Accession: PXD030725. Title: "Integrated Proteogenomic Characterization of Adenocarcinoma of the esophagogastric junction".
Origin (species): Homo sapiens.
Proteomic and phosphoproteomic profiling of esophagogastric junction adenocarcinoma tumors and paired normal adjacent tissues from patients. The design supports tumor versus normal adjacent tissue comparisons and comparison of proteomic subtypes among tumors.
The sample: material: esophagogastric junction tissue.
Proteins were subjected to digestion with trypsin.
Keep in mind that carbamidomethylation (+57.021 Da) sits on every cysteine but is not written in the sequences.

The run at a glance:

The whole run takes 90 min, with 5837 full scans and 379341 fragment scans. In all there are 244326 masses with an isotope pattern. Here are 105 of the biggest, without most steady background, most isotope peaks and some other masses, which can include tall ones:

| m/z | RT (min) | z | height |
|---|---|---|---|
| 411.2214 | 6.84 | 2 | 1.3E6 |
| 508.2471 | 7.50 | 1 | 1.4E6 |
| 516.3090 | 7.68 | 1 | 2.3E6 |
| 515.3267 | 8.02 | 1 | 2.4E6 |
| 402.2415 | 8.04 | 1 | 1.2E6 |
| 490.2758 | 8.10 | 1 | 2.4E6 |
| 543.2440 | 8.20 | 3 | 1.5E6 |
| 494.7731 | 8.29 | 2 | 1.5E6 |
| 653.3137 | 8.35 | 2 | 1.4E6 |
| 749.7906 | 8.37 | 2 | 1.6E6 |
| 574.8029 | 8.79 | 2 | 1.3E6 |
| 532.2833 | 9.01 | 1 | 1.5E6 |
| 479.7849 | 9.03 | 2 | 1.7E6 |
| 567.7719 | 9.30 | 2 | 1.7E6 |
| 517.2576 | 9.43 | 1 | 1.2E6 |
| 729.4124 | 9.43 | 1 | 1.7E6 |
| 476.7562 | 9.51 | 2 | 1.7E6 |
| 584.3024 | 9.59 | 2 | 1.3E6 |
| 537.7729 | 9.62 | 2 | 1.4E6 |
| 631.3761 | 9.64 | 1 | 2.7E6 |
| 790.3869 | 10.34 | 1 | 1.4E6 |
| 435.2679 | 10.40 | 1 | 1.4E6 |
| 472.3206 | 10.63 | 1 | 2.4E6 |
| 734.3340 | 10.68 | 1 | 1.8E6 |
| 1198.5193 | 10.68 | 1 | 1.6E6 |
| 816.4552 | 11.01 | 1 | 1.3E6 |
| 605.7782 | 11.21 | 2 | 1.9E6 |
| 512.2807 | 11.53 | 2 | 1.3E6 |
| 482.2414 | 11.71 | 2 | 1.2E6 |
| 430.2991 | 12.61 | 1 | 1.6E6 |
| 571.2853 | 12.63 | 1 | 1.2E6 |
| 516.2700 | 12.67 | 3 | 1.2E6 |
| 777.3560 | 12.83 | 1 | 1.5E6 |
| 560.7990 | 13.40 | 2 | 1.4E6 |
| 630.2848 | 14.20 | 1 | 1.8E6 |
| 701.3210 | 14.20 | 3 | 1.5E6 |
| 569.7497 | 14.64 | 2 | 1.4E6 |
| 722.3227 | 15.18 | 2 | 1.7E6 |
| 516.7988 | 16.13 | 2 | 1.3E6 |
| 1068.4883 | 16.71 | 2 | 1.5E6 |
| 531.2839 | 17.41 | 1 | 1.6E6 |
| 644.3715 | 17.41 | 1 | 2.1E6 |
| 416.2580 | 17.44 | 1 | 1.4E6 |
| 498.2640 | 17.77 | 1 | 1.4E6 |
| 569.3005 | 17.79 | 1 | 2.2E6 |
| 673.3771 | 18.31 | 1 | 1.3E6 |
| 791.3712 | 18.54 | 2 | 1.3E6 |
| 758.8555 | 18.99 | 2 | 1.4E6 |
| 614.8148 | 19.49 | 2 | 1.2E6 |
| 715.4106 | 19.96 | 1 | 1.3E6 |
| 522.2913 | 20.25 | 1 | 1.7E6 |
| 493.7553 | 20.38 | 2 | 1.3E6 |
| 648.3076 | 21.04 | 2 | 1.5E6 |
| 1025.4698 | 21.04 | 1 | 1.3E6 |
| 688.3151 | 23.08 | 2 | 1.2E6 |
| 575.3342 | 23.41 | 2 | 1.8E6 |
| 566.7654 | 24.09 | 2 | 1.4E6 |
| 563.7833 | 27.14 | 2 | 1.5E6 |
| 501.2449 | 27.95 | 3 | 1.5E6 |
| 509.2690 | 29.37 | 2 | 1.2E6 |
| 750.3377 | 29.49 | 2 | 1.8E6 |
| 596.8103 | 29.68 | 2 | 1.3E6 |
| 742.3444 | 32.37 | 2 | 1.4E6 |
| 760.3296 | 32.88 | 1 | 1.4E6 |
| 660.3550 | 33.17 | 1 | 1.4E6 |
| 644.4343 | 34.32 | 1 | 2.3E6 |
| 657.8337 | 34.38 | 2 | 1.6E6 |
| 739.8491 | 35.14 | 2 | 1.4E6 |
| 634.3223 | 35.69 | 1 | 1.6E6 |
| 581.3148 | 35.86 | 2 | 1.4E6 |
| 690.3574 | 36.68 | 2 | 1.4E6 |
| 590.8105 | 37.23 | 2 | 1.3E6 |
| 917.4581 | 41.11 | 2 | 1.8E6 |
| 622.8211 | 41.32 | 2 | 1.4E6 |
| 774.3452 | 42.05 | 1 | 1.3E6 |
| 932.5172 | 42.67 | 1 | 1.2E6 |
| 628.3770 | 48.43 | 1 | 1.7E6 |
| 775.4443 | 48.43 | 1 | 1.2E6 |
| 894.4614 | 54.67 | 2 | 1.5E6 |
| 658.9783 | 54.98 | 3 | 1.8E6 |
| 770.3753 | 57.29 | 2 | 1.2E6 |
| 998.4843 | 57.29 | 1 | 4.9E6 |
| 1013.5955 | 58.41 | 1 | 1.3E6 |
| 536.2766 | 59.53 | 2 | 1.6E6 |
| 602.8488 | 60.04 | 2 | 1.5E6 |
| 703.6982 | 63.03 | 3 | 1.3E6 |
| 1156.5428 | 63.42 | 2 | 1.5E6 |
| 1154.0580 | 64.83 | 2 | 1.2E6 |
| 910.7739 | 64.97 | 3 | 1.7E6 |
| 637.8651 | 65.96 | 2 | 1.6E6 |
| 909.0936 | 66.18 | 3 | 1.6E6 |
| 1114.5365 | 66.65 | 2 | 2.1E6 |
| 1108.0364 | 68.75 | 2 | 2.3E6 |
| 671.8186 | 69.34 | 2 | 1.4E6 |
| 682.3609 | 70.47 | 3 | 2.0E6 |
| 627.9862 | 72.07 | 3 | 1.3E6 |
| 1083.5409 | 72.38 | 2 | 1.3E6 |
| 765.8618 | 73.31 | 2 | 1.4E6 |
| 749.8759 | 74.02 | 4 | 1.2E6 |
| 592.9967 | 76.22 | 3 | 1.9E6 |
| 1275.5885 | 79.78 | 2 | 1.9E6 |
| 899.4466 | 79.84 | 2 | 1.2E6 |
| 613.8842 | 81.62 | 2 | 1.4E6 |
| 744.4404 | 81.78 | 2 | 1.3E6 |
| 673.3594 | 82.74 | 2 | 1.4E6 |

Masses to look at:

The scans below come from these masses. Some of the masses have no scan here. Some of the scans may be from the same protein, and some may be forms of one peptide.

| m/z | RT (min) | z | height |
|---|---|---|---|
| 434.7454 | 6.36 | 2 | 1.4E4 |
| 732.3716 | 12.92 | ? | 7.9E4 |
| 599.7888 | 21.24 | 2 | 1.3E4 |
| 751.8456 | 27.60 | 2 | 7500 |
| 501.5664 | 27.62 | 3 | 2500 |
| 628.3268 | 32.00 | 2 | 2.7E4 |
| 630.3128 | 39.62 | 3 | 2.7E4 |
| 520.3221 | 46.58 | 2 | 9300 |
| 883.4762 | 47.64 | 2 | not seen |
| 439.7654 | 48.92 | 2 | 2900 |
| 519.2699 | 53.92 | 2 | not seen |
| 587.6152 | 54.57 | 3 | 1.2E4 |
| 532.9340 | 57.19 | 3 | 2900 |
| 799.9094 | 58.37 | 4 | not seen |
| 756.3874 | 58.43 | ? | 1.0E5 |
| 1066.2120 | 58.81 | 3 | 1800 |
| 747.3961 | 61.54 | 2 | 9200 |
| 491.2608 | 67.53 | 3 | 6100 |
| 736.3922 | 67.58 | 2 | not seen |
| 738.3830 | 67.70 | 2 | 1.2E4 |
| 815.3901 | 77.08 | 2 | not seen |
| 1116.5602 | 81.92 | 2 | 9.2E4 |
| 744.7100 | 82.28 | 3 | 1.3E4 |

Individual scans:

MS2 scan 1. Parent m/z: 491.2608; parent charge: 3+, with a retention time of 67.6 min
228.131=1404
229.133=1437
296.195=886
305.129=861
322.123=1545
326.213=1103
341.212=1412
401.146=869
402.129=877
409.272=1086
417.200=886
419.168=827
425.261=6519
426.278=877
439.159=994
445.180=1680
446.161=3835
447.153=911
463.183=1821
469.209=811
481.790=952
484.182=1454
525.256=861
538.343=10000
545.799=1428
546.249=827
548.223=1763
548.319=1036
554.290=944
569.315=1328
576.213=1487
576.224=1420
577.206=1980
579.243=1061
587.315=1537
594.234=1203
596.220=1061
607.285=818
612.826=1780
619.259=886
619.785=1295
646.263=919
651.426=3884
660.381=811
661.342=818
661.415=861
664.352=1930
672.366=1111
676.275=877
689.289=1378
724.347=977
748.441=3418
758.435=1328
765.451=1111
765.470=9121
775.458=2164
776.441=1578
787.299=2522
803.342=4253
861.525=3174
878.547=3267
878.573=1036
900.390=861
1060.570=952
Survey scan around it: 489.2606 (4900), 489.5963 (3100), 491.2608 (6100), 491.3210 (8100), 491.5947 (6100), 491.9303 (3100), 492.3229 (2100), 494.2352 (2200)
Best match: QGYNMLNLLIHR 99%
Labelled peaks: 425.26 is y(3) +IHR; 538.34 is y(4) +L; 651.43 is y(5) +L; 326.21 is y(5)^2; 765.47 is y(6) +N; 878.55 is y(7) +L; 672.37 is y(11)^2; 594.23 is b(5); 748.44 is y(6)-NH3; 861.53 is y(7)-NH3; 445.18 is b(4)-H2O; 446.16 is b(4)-NH3; 576.22 is b(5)-H2O; 577.21 is b(5)-NH3; 803.34 is b(7)-H2O; 228.13 is int(LN)

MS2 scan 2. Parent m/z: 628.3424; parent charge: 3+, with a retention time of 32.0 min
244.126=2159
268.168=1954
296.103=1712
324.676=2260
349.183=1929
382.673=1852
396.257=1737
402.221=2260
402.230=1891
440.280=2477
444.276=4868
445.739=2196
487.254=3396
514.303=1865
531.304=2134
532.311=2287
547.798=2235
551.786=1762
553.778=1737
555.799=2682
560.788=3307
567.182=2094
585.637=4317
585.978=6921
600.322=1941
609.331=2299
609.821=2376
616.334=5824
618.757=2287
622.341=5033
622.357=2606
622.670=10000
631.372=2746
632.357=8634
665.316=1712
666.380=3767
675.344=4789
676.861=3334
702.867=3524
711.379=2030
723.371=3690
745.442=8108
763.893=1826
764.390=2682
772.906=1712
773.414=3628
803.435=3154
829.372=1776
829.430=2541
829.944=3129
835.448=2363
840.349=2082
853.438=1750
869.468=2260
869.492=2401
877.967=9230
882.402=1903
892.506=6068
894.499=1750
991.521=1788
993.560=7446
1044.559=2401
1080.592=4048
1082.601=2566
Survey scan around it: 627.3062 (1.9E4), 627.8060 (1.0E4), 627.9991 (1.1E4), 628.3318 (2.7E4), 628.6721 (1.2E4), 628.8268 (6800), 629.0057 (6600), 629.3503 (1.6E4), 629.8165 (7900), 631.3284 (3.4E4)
Best match: KPITPEHSTFITSPSLK 99%
Labelled peaks: 444.28 is y(4); 531.30 is y(5) +S; 632.36 is y(6) +T; 745.44 is y(7) +I; 892.51 is y(8) +F; 993.56 is y(9) +T; 1080.59 is y(10) +S; 609.33 is y(11)^2 +H; 772.91 is y(14)^2 +TPE; 829.43 is y(15)^2 +I; 877.97 is y(16)^2 +P; 440.28 is b(4); 666.38 is b(6) +PE; 803.44 is b(7) +H; 402.22 is b(7)^2; 445.74 is b(8)^2 +S; 991.52 is b(9) +T; 676.86 is b(12)^2 +FIT; 600.32 is y(11)-H2O^2; 763.89 is y(14)-H2O^2; 764.39 is y(14)-NH3^2; 869.47 is y(16)-NH3^2; 487.25 is b(9)-H2O^2; 560.79 is b(10)-H2O^2; 711.38 is b(13)-H2O^2; 622.34 is precursor-H2O^3; 622.67 is precursor-NH3^3; 675.34 is int(PITPEH)

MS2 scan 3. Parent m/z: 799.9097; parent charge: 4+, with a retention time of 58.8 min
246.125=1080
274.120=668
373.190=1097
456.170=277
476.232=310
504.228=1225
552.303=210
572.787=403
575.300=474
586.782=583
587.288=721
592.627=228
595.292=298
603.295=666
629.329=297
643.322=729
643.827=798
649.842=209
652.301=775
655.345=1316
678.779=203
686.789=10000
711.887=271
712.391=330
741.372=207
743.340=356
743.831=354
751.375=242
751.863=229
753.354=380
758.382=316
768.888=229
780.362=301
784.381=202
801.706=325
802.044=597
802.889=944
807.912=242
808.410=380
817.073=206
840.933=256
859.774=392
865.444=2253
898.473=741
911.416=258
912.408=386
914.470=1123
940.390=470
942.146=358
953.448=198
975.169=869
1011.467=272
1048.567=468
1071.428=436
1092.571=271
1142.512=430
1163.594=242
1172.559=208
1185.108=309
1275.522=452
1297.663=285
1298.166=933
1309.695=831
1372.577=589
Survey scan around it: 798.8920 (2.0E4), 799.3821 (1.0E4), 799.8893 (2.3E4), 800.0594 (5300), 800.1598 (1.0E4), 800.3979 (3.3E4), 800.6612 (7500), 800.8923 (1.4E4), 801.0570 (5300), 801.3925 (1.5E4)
Best match: CIVMVPQWGTHQTVHLPGQLPQHEYLK 90%
Labelled peaks: 552.30 is y(4); 914.47 is y(7) +PQH; 1309.70 is y(11); 655.35 is y(11)^2; 711.89 is y(12)^2 +L; 1185.11 is y(20)^2; 1297.66 is y(22)^2 +PQ; 865.44 is y(22)^3; 898.47 is y(23)^3 +V; 942.15 is y(24)^3 +M; 975.17 is y(25)^3 +V; 274.12 is b(2) +CI; 373.19 is b(3) +V; 504.23 is b(4) +M; 603.30 is b(5) +V; 1172.56 is b(10); 246.13 is a(2); 476.23 is a(4); 575.30 is a(5); 712.39 is y(12)^2 isotope
Probably co-isolated: IIPGFMCQGGDFTR, 2+, precursor 799.87. Ions: 652.30 is y(6); 780.36 is y(7); 940.39 is y(8); 1071.43 is y(9); 1275.52 is y(11); 1372.58 is y(12)

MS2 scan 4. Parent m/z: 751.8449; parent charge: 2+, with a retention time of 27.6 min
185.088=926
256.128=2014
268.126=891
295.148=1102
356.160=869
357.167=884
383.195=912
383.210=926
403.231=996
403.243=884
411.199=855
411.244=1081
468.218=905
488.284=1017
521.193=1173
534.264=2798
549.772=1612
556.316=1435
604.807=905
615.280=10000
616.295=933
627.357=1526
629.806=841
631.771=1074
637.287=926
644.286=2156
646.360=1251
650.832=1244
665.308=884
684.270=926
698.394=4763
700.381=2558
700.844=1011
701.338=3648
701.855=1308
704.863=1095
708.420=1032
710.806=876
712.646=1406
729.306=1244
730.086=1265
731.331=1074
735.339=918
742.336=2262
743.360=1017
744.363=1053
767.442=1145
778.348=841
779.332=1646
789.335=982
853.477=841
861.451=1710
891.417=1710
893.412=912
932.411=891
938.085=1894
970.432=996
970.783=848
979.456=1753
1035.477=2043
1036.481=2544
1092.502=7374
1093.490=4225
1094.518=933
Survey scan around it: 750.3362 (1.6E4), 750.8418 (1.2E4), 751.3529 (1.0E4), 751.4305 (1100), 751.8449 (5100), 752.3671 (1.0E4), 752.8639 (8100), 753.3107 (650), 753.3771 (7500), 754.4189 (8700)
Best match: SSVHGGSIEDMVER 99%
Labelled peaks: 403.23 is y(3) +VER; 534.26 is y(4) +M; 778.35 is y(6) +ED; 891.42 is y(7) +I; 1035.48 is y(9) +GS; 1092.50 is y(10) +G; 615.28 is y(11)^2 +H; 411.20 is b(4); 468.22 is b(5) +G; 256.13 is b(3)-H2O; 1036.48 is y(9) isotope

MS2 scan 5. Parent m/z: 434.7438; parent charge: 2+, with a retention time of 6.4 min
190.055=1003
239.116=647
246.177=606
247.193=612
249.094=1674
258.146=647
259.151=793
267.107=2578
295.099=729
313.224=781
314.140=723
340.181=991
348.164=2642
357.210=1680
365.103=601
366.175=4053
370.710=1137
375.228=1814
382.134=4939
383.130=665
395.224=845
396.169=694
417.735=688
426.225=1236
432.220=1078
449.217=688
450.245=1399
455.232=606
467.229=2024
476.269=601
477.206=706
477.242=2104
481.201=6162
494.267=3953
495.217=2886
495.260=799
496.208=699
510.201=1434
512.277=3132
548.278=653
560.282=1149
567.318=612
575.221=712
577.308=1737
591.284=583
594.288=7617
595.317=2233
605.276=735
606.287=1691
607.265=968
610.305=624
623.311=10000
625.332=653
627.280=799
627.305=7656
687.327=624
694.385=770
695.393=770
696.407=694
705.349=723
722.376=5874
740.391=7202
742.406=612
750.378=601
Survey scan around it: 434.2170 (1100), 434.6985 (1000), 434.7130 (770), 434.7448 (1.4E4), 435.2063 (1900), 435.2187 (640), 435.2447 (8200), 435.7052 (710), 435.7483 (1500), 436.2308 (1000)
Best match: KLDHEVK 99%
Labelled peaks: 246.18 is y(2) +VK; 512.28 is y(4) +HE; 627.31 is y(5) +D; 740.39 is y(6) +L; 357.21 is b(3) +KLD; 494.27 is b(4) +H; 623.31 is b(5) +E; 722.38 is b(6) +V; 495.26 is y(4)-NH3; 340.18 is b(3)-NH3; 477.24 is b(4)-NH3; 606.29 is b(5)-NH3; 705.35 is b(6)-NH3; 595.32 is a(5); 694.39 is a(6); 426.23 is precursor-NH3^2; 249.09 is int(HE-H2O); 267.11 is int(HE); 366.18 is int(LDH); 382.13 is int(DHE); 481.20 is int(DHEV); 495.22 is int(LDHE)

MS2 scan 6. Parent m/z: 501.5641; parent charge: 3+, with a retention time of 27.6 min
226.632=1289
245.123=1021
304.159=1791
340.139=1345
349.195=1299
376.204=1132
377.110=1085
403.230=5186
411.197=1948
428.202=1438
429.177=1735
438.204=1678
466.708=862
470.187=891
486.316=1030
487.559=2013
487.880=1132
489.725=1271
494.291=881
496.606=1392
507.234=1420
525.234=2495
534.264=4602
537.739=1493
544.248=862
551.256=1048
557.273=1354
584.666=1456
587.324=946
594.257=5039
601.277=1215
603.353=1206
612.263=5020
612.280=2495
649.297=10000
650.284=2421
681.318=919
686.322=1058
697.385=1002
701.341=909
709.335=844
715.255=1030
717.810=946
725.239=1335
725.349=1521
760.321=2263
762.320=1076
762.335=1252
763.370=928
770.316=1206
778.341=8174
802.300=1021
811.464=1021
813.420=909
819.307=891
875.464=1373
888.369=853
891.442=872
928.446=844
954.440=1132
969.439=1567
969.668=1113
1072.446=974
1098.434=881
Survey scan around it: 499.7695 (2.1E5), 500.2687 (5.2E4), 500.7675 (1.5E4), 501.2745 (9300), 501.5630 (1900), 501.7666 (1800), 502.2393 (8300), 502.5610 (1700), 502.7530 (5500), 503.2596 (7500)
The same neutral mass as scan 4, in a different charge state and at about the same time. Shared peaks include scan 4's b(4), y(3), y(4) and y(6).
Best match: SSVHGGSIEDMVER 99%
Labelled peaks: 304.16 is y(2) +ER; 403.23 is y(3) +V; 534.26 is y(4) +M; 649.30 is y(5) +D; 778.34 is y(6) +E; 891.44 is y(7) +I; 489.73 is y(8)^2 +S; 411.20 is b(4); 525.23 is b(6) +GG; 612.28 is b(7) +S; 725.35 is b(8) +I; 969.44 is b(10) +ED; 760.32 is y(6)-H2O; 537.74 is y(10)-H2O^2; 507.23 is b(6)-H2O; 594.26 is b(7)-H2O

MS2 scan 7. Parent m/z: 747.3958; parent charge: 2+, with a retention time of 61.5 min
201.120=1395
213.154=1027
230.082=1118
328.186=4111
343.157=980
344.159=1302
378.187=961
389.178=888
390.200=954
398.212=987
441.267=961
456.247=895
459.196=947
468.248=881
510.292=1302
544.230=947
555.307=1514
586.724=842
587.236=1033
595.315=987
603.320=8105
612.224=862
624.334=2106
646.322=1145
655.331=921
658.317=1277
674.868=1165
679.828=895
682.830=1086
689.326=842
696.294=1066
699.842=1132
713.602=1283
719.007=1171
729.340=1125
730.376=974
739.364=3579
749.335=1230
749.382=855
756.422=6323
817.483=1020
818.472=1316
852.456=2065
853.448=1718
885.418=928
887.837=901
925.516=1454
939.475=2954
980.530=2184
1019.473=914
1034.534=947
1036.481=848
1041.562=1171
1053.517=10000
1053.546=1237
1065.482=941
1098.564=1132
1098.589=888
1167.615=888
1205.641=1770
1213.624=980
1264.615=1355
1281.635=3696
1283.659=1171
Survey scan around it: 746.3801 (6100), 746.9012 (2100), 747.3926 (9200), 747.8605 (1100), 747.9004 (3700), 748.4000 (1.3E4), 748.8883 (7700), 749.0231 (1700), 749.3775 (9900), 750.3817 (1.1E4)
Best match: VLDINSIDNLYSK 99%
Labelled peaks: 510.29 is y(4); 624.33 is y(5) +N; 739.36 is y(6) +D; 852.46 is y(7) +I; 939.48 is y(8) +S; 1053.52 is y(9) +N; 1281.64 is y(11) +DI; 328.19 is b(3) +VLD; 441.27 is b(4) +I; 555.31 is b(5) +N; 1036.48 is y(9)-NH3; 1264.62 is y(11)-NH3; 456.25 is int(LDIN)

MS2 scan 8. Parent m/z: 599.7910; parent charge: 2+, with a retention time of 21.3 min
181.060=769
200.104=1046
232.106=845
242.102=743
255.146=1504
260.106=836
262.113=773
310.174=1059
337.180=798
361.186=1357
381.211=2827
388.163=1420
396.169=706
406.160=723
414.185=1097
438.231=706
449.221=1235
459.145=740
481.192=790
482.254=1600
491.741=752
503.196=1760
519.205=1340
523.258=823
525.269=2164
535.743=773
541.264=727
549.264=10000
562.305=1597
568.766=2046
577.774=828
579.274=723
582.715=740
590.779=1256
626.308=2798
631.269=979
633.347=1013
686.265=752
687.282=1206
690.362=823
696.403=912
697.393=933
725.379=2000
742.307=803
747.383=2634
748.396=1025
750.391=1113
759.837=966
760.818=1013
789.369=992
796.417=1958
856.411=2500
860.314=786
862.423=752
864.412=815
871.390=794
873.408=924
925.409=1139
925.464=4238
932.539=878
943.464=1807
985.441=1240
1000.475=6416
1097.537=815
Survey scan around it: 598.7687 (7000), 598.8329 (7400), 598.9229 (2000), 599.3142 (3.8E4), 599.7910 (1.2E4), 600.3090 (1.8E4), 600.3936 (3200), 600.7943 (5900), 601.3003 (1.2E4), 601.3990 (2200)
Best match: TPGSCTLTAYK 99%
Labelled peaks: 310.17 is y(2) +YK; 381.21 is y(3) +A; 482.25 is y(4) +T; 696.40 is y(6) +TL; 856.41 is y(7) +C; 943.46 is y(8) +S; 1000.48 is y(9) +G; 1097.54 is y(10) +P; 549.26 is y(10)^2; 503.20 is b(5); 491.74 is y(9)-H2O^2; 871.39 is b(9)-H2O; 590.78 is precursor-H2O^2

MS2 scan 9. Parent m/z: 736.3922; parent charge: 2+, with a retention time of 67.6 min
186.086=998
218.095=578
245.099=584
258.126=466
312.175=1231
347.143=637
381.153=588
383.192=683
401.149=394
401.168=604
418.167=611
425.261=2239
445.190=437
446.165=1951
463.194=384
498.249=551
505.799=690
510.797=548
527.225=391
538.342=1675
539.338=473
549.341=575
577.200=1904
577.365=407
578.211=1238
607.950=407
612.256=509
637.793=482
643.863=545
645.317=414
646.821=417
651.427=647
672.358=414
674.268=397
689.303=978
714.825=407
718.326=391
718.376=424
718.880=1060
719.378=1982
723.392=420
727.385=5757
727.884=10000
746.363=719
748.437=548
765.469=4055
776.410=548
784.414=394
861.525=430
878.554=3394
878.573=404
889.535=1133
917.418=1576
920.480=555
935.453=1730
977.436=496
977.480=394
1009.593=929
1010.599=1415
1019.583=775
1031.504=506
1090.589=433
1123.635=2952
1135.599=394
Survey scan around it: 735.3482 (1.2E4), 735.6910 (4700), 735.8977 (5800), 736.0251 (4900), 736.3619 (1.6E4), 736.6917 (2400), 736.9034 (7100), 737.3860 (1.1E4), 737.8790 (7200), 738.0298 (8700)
Same neutral mass as scan 1, in a different charge state and at about the same time. Recurring here: scan 1's y(3), y(4), y(5), y(6), y(7) and y(11)^2.
Best match: QGYNMLNLLIHR 99%
Labelled peaks: 312.18 is y(2) +HR; 425.26 is y(3) +I; 538.34 is y(4) +L; 651.43 is y(5) +L; 765.47 is y(6) +N; 878.55 is y(7) +L; 1009.59 is y(8) +M; 1123.64 is y(9) +N; 643.86 is y(10)^2 +Y; 672.36 is y(11)^2 +G; 186.09 is b(2) +QG; 463.19 is b(4) +YN; 748.44 is y(6)-NH3; 861.53 is y(7)-NH3; 446.17 is b(4)-NH3; 577.20 is b(5)-NH3; 689.30 is b(6)-H2O; 917.42 is b(8)-NH3; 727.39 is precursor-H2O^2; 727.88 is precursor-NH3^2

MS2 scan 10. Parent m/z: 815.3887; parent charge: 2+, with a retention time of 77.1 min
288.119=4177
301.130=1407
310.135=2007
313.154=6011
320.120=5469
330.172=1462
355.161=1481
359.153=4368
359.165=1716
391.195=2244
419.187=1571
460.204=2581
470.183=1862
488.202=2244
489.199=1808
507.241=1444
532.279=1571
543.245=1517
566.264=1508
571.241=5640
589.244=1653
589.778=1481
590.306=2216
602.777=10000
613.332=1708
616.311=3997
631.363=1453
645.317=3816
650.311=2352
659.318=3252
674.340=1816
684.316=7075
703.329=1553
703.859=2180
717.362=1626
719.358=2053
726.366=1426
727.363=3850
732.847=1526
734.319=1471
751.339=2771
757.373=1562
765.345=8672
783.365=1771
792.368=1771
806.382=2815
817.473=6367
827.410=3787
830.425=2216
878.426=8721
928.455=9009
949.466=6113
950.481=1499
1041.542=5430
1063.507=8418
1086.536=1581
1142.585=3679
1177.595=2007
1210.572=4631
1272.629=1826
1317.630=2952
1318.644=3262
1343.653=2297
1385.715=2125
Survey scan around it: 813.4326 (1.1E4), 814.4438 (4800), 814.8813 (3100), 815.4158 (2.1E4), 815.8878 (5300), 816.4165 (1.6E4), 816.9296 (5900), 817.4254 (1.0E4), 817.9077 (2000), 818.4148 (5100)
Best match: TGEAETITTHYLFF 99%
Labelled peaks: 313.15 is y(2) +FF; 726.37 is y(5) +HYL; 827.41 is y(6) +T; 928.46 is y(7) +T; 1041.54 is y(8) +I; 1142.59 is y(9) +T; 288.12 is b(3) +TGE; 359.15 is b(4) +A; 488.20 is b(5) +E; 589.24 is b(6) +T; 602.78 is b(11)^2; 1317.63 is b(12) +L; 659.32 is b(12)^2; 732.85 is b(13)^2 +F; 470.18 is b(5)-H2O; 571.24 is b(6)-H2O; 684.32 is b(7)-H2O; 650.31 is b(12)-H2O^2; 460.20 is a(5); 806.38 is precursor-H2O^2; 301.13 is int(HY); 1318.64 is b(12) isotope

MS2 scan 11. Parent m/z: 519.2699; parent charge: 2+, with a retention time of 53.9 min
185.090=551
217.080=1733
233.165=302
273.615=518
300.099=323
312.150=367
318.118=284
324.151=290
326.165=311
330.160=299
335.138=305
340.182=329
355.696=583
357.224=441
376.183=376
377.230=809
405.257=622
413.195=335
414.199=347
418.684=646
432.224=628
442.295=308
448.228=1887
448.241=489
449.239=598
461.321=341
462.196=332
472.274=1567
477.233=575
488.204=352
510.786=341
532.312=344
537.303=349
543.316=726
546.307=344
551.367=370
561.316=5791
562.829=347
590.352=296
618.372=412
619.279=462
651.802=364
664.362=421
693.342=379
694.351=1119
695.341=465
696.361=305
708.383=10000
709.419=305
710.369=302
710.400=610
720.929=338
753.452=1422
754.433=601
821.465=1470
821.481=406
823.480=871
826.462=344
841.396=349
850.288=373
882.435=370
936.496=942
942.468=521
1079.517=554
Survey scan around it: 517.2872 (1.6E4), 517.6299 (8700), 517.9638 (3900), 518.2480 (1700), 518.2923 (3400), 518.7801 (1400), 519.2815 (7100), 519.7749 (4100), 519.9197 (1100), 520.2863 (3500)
Best match: TDIFIICR 99%
Labelled peaks: 448.23 is y(3) +ICR; 561.32 is y(4) +I; 708.38 is y(5) +F; 821.47 is y(6) +I; 936.50 is y(7) +D; 217.08 is b(2) +TD; 330.16 is b(3) +I; 477.23 is b(4) +F; 318.12 is y(2)-NH3; 312.15 is b(3)-H2O; 449.24 is a(4); 376.18 is int(DIF)

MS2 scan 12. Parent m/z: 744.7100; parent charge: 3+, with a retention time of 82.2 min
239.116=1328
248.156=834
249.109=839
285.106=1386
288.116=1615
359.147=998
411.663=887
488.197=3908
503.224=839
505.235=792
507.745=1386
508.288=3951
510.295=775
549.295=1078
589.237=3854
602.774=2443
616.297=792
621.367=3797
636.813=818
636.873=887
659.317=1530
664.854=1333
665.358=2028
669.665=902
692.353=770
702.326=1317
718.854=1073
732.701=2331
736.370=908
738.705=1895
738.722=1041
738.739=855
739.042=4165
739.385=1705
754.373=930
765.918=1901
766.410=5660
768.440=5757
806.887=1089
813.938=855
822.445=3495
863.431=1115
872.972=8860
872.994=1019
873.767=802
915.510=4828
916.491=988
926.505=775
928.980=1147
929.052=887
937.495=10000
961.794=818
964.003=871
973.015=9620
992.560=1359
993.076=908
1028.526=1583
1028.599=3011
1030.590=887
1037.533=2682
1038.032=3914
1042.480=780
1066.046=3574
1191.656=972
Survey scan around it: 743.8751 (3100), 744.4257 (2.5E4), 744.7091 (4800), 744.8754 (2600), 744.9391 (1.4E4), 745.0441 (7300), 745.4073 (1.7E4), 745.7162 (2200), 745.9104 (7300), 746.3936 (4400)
Against scan 10, this peptide measures about 602.35 Da heavier. Shared peaks include that scan's b(3), b(5), b(6), b(11)^2 and b(12)^2. Shifted by that mass: that scan's y(2) to 915.51 (y(7) here).
Best match: TGEAETITTHYLFFLGLYR 99%
Labelled peaks: 508.29 is y(4); 621.37 is y(5) +L; 768.44 is y(6) +F; 915.51 is y(7) +F; 1028.60 is y(8) +L; 1191.66 is y(9) +Y; 664.85 is y(10)^2 +H; 765.92 is y(12)^2 +TT; 822.45 is y(13)^2 +I; 872.97 is y(14)^2 +T; 937.50 is y(15)^2 +E; 973.02 is y(16)^2 +A; 1037.53 is y(17)^2 +E; 1066.05 is y(18)^2 +G; 288.12 is b(3) +TGE; 488.20 is b(5) +AE; 589.24 is b(6) +T; 702.33 is b(7) +I; 602.77 is b(11)^2; 659.32 is b(12)^2 +L; 813.94 is y(13)-NH3^2; 928.98 is y(15)-NH3^2; 964.00 is y(16)-H2O^2; 1028.53 is y(17)-H2O^2; 738.71 is precursor-H2O^3; 739.04 is precursor-NH3^3; 503.22 is int(TTHY); 665.36 is y(10)^2 isotope; 1038.03 is y(17)^2 isotope

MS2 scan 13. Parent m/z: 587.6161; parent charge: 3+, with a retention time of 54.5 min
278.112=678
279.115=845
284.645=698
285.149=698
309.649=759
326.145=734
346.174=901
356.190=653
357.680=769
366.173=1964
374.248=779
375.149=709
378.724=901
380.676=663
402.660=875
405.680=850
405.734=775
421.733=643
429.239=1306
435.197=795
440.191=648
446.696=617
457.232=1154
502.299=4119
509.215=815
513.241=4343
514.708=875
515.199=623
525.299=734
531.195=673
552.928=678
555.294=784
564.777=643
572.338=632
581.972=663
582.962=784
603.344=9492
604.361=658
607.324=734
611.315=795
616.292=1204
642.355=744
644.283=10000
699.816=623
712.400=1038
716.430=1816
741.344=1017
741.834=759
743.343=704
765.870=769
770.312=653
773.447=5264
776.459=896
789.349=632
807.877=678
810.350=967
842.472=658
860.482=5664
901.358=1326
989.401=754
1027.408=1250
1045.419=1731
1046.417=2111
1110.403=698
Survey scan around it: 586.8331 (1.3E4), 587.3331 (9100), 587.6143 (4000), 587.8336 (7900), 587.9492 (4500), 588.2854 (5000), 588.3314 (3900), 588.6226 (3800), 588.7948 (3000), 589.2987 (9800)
Best match: DIHFMPCSGLTGANIK 50%; alternatively DIHFMPCSGLTGANLK 50%
Labelled peaks for the leading candidate: 502.30 is y(5); 603.34 is y(6) +T; 716.43 is y(7) +L; 773.45 is y(8) +G; 860.48 is y(9) +S; 366.17 is b(3) +DIH; 513.24 is b(4) +F; 644.28 is b(5) +M; 741.34 is b(6) +P; 901.36 is b(7) +C; 1045.42 is b(9) +SG; 807.88 is b(15)^2; 378.72 is y(8)-NH3^2; 842.47 is y(9)-H2O; 421.73 is y(9)-H2O^2; 616.29 is y(12)-NH3^2; 1027.41 is b(9)-H2O; 279.12 is int(FM); 356.19 is int(GANI); 1046.42 is b(9) isotope

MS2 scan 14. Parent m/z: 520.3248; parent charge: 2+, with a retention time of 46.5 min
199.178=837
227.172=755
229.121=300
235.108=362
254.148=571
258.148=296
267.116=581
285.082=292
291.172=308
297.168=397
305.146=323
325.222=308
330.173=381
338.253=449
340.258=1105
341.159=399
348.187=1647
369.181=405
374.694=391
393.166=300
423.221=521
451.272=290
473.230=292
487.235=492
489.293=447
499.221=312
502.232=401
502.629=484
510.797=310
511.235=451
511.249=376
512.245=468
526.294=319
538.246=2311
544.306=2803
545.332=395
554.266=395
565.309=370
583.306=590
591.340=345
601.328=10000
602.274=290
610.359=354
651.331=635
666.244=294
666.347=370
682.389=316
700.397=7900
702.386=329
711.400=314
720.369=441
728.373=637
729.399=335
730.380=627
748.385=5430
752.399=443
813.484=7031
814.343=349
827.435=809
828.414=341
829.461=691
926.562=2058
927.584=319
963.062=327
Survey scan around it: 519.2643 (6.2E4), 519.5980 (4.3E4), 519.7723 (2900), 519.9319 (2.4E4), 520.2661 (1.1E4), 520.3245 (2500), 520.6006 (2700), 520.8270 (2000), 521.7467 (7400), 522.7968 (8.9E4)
Best match: ILLVGPVGSGK 99%
Labelled peaks: 348.19 is y(4); 544.31 is y(6) +PV; 601.33 is y(7) +G; 700.40 is y(8) +V; 813.48 is y(9) +L; 926.56 is y(10) +L; 227.17 is b(2) +IL; 340.26 is b(3) +L; 330.17 is y(4)-H2O; 526.29 is y(6)-H2O; 682.39 is y(8)-H2O; 199.18 is a(2); 254.15 is int(VGP)

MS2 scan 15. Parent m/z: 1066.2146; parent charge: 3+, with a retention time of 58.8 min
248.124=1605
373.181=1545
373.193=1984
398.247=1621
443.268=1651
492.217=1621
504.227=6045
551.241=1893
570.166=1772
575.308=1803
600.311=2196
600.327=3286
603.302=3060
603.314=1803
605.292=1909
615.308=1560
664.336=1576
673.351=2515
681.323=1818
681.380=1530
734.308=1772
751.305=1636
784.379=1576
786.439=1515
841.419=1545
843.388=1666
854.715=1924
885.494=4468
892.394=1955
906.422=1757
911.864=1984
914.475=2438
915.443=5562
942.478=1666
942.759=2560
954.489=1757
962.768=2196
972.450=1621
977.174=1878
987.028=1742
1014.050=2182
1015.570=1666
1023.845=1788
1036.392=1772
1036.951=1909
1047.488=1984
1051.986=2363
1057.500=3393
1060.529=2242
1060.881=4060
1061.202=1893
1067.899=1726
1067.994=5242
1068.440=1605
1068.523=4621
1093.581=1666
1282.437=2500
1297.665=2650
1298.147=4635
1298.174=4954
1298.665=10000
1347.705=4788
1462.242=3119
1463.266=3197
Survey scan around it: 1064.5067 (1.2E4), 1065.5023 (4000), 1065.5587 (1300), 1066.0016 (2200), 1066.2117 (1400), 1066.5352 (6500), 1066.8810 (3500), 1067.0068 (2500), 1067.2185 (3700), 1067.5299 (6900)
The same neutral mass as scan 3, in a different charge state and at about the same time. Recurring here: that scan's b(3), b(4), b(5), y(7) and y(22)^2.
Best match: CIVMVPQWGTHQTVHLPGQLPQHEYLK 60%
Labelled peaks: 914.48 is y(7); 1297.67 is y(22)^2; 1462.24 is y(25)^2 +VMV; 373.19 is b(3) +CIV; 504.23 is b(4) +M; 603.30 is b(5) +V; 575.31 is a(5); 1060.53 is precursor-NH3^3; 1298.17 is y(22)^2 isotope

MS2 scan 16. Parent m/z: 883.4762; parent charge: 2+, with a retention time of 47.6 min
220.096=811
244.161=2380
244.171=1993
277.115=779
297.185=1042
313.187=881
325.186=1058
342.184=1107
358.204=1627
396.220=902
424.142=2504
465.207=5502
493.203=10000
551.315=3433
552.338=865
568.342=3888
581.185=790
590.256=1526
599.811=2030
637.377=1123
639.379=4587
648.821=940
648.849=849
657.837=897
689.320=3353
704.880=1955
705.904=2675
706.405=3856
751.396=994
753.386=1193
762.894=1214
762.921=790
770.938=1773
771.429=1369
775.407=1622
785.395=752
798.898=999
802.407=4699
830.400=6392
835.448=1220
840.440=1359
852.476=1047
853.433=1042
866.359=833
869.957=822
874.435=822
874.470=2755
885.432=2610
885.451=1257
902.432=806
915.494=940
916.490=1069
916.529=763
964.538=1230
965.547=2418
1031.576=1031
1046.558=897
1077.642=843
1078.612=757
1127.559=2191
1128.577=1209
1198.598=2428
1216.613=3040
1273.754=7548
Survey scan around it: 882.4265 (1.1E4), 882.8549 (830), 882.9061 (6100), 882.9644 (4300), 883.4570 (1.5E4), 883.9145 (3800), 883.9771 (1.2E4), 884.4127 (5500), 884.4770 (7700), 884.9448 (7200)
Best match: AFFTSKALNM(+15.99)AIPGGPK 70%; alternatively AFFTSKALNM(+15.99)APIGGPK 10%
Labelled peaks for the leading candidate: 244.16 is y(2) +PK; 358.20 is y(4) +GG; 568.34 is y(6) +IP; 639.38 is y(7) +A; 753.39 is b(7); 1127.56 is b(10) +LNM(+15.99); 1198.60 is b(11) +A; 599.81 is b(11)^2; 704.88 is b(13)^2 +IP; 551.32 is y(6)-NH3; 874.47 is precursor-H2O^2; 325.19 is int(IPGG)

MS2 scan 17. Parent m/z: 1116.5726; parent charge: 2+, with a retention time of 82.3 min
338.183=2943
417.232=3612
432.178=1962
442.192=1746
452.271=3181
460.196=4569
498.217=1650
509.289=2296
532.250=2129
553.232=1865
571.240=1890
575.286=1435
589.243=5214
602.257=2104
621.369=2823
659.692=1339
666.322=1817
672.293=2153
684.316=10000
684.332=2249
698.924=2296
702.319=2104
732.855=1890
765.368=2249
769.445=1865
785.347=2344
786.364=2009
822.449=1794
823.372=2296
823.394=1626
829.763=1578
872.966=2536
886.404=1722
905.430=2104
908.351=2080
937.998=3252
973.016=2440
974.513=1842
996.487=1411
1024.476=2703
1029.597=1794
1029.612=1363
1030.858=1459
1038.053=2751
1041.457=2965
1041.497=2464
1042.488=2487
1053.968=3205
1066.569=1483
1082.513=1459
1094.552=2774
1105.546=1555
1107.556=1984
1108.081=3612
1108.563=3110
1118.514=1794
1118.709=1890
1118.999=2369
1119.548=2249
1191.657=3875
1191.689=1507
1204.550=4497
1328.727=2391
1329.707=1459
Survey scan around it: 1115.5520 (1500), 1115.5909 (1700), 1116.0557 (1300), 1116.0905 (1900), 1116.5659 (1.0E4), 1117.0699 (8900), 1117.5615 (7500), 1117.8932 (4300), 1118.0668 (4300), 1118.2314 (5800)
Same neutral mass as scan 12, at another charge and at about the same time. The peaks in common include scan 12's b(6), b(7), y(5), y(9), y(13)^2, y(14)^2 and y(16)^2.
Best match: TGEAETITTHYLFFLGLYR 99%
Labelled peaks: 338.18 is y(2) +YR; 621.37 is y(5) +LGL; 1191.66 is y(9); 1328.73 is y(10) +H; 822.45 is y(13)^2 +ITT; 872.97 is y(14)^2 +T; 973.02 is y(16)^2 +AE; 589.24 is b(6); 702.32 is b(7) +I; 1041.50 is b(10) +TTH; 1204.55 is b(11) +Y; 732.86 is b(13)^2 +LF; 571.24 is b(6)-H2O; 684.32 is b(7)-H2O; 886.40 is b(9)-H2O; 1107.56 is precursor-H2O^2; 417.23 is int(TITT)

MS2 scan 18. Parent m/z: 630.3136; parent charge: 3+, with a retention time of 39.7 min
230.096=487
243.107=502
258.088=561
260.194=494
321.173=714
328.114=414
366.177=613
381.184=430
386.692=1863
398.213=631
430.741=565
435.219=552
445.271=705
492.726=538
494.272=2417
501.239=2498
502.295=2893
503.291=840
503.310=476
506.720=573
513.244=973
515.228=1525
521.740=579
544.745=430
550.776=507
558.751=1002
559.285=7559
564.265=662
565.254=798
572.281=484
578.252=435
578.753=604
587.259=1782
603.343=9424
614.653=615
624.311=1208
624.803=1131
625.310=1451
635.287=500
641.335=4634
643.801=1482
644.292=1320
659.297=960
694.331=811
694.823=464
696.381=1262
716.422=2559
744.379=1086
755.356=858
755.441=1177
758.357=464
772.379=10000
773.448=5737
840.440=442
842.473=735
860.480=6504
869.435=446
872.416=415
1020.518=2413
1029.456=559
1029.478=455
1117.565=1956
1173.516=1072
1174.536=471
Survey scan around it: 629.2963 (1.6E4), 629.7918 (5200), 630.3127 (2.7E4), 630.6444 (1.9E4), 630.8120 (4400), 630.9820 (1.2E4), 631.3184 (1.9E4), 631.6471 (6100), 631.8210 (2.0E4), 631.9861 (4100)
Best match: KDIHFMPCSGLTGANIK 50%; alternatively KDIHFMPCSGLTGANLK 50%
Labelled peaks for the leading candidate: 260.19 is y(2) +IK; 445.27 is y(4) +AN; 502.30 is y(5) +G; 603.34 is y(6) +T; 716.42 is y(7) +L; 773.45 is y(8) +G; 860.48 is y(9) +S; 430.74 is y(9)^2; 1020.52 is y(10) +C; 1117.57 is y(11) +P; 559.29 is y(11)^2; 624.80 is y(12)^2 +M; 494.27 is b(4); 641.34 is b(5) +F; 321.17 is b(5)^2; 772.38 is b(6) +M; 386.69 is b(6)^2; 869.44 is b(7) +P; 435.22 is b(7)^2; 1029.46 is b(8) +C; 515.23 is b(8)^2; 558.75 is b(9)^2 +S; 1173.52 is b(10) +G; 587.26 is b(10)^2; 643.80 is b(11)^2 +L; 694.33 is b(12)^2 +T; 758.36 is b(14)^2 +GA; 755.44 is y(8)-H2O; 842.47 is y(9)-H2O; 550.78 is y(11)-NH3^2; 872.42 is y(16)-NH3^2; 755.36 is b(6)-NH3; 506.72 is b(8)-NH3^2; 578.25 is b(10)-H2O^2; 578.75 is b(10)-NH3^2; 635.29 is b(11)-NH3^2; 744.38 is a(6); 624.31 is precursor-H2O^3; 230.10 is int(PC-CO); 243.11 is int(GAN); 258.09 is int(PC); 366.18 is int(DIH); 513.24 is int(DIHF); 625.31 is y(12)^2 isotope

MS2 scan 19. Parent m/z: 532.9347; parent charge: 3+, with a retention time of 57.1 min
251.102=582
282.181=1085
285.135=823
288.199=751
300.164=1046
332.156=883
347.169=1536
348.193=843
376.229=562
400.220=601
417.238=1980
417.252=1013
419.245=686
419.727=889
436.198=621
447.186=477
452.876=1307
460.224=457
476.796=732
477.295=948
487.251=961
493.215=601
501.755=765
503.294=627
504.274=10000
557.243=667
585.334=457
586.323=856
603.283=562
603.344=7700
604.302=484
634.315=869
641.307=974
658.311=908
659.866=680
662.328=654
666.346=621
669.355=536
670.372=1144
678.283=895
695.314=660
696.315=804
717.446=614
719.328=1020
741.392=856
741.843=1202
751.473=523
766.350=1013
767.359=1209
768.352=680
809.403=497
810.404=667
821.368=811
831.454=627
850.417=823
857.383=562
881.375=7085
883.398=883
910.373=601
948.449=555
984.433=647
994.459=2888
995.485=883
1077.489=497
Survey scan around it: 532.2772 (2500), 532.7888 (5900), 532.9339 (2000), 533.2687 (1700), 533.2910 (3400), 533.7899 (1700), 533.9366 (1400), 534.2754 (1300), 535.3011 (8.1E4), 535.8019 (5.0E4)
Best match: DYRPYADLVSEIR 99%
Labelled peaks: 288.20 is y(2) +IR; 504.27 is y(4) +SE; 603.34 is y(5) +V; 831.45 is y(7) +DL; 659.87 is y(11)^2; 741.39 is y(12)^2 +Y; 695.31 is b(5); 766.35 is b(6) +A; 881.38 is b(7) +D; 994.46 is b(8) +L; 400.22 is y(3)-NH3; 487.25 is y(4)-NH3; 585.33 is y(5)-H2O; 586.32 is y(5)-NH3; 678.28 is b(5)-NH3; 251.10 is a(2); 447.19 is int(PYAD)

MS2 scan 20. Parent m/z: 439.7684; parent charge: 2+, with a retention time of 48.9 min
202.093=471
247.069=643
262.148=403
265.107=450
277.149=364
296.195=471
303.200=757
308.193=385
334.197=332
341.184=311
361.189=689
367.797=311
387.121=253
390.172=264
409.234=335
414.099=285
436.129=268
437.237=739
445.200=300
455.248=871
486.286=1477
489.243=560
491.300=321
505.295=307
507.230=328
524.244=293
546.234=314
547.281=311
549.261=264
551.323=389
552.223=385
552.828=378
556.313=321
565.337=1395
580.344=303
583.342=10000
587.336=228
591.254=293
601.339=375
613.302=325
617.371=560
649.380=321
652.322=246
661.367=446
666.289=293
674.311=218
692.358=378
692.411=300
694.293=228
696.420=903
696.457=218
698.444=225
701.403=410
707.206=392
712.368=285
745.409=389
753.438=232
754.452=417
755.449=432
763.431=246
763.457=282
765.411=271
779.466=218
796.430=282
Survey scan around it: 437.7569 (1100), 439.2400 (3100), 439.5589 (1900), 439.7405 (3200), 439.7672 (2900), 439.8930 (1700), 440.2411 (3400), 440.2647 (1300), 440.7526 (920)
Best match: VVPAHLSR 75%
Labelled peaks: 262.15 is y(2) +SR; 296.20 is b(3) +VVP; 617.37 is b(6) +AHL; 486.29 is b(5)-H2O

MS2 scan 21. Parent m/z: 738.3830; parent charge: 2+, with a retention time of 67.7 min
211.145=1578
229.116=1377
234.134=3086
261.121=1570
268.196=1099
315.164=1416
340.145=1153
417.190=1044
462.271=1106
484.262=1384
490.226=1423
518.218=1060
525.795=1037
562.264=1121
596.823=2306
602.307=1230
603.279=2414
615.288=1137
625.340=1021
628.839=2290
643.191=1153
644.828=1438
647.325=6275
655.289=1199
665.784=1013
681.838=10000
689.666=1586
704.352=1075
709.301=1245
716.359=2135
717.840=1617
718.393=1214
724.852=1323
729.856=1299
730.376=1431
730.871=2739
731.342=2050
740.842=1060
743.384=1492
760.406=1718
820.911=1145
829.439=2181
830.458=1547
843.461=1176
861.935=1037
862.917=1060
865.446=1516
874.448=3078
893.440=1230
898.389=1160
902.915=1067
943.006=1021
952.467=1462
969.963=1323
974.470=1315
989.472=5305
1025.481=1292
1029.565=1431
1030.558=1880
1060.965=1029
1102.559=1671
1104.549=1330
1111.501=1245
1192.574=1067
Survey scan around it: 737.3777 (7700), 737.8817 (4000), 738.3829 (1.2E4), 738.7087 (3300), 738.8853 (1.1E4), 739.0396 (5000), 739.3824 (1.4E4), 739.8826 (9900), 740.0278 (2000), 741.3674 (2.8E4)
Best match: IPYLDNLPNFNR 99%
Labelled peaks: 647.33 is y(5); 760.41 is y(6) +L; 874.45 is y(7) +N; 989.47 is y(8) +D; 1102.56 is y(9) +L; 681.84 is y(11)^2 +PY; 211.15 is b(2) +IP; 602.31 is b(5) +YLD; 716.36 is b(6) +N; 829.44 is b(7) +L; 743.38 is y(6)-NH3; 729.86 is precursor-NH3^2

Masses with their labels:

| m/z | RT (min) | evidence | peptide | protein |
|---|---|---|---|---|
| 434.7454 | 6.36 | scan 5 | KLDHEVK | BLOC1S1 |
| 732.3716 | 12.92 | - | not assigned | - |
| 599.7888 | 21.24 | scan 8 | TPGSCTLTAYK | PRPF8 |
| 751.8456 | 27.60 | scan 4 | SSVHGGSIEDMVER | IFI44L |
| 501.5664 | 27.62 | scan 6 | SSVHGGSIEDMVER | IFI44L |
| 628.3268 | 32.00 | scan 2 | KPITPEHSTFITSPSLK | IFI44L |
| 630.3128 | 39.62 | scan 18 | KDIHFMPCSGLTGANIK (I or L uncertain) | GSPT1 (or a close relative) |
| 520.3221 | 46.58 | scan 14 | ILLVGPVGSGK | IFI44L |
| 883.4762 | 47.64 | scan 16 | AFFTSKALNM(+15.99)AIPGGPK (uncertain) | PRPF8, if the peptide is right |
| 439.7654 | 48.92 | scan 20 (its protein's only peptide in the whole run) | VVPAHLSR (uncertain) | H1-8, if the peptide is right (rests on one peptide) |
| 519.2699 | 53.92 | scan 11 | TDIFIICR | IFI44L |
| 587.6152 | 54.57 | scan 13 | DIHFMPCSGLTGANIK (I or L uncertain) | GSPT1 (or a close relative) |
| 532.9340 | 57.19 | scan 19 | DYRPYADLVSEIR | IFI44L |
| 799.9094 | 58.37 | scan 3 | CIVMVPQWGTHQTVHLPGQLPQHEYLK | PRPF8 |
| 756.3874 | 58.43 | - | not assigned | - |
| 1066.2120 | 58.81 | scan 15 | CIVMVPQWGTHQTVHLPGQLPQHEYLK (uncertain) | PRPF8, if the peptide is right |
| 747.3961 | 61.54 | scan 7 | VLDINSIDNLYSK | IFI44L |
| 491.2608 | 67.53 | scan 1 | QGYNMLNLLIHR | PRPF8 |
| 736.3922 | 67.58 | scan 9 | QGYNMLNLLIHR | PRPF8 |
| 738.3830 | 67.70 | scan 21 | IPYLDNLPNFNR | GSPT1 (or a close relative) |
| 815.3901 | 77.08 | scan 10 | TGEAETITTHYLFF | KDELR2 (or a close relative) |
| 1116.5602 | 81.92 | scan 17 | TGEAETITTHYLFFLGLYR | KDELR2 (or a close relative) |
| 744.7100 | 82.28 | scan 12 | TGEAETITTHYLFFLGLYR | KDELR2 (or a close relative) |

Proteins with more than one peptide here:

- Scans 1, 3, 8 and 9: 3 peptides of Pre-mRNA-processing-splicing factor 8 (PRPF8, Q6P2Q9). These scans cover residues 499-510, 2144-2170 and 2219-2229 of its 2335 residues. Scans 15 and 16 may belong here too.
- Scans 2, 4, 6, 7, 11, 14 and 19: 6 peptides of Interferon-induced protein 44-like (IFI44L, Q53G44). These scans cover residues 30-43, 119-126, 187-210, 297-313 and 322-334 of its 452 residues.
- Scans 10, 12 and 17: 2 peptides of ER lumen protein-retaining receptor 2 (KDELR2, P33947). These scans cover residues 141-159 of its 212 residues. Each could also come from a close relative.
- Scans 13, 18 and 21: 3 peptides of Eukaryotic peptide chain release factor GTP-binding subunit ERF3A (GSPT1, P15170). These scans cover residues 254-270 and 285-296 of its 499 residues. Each could also come from a close relative.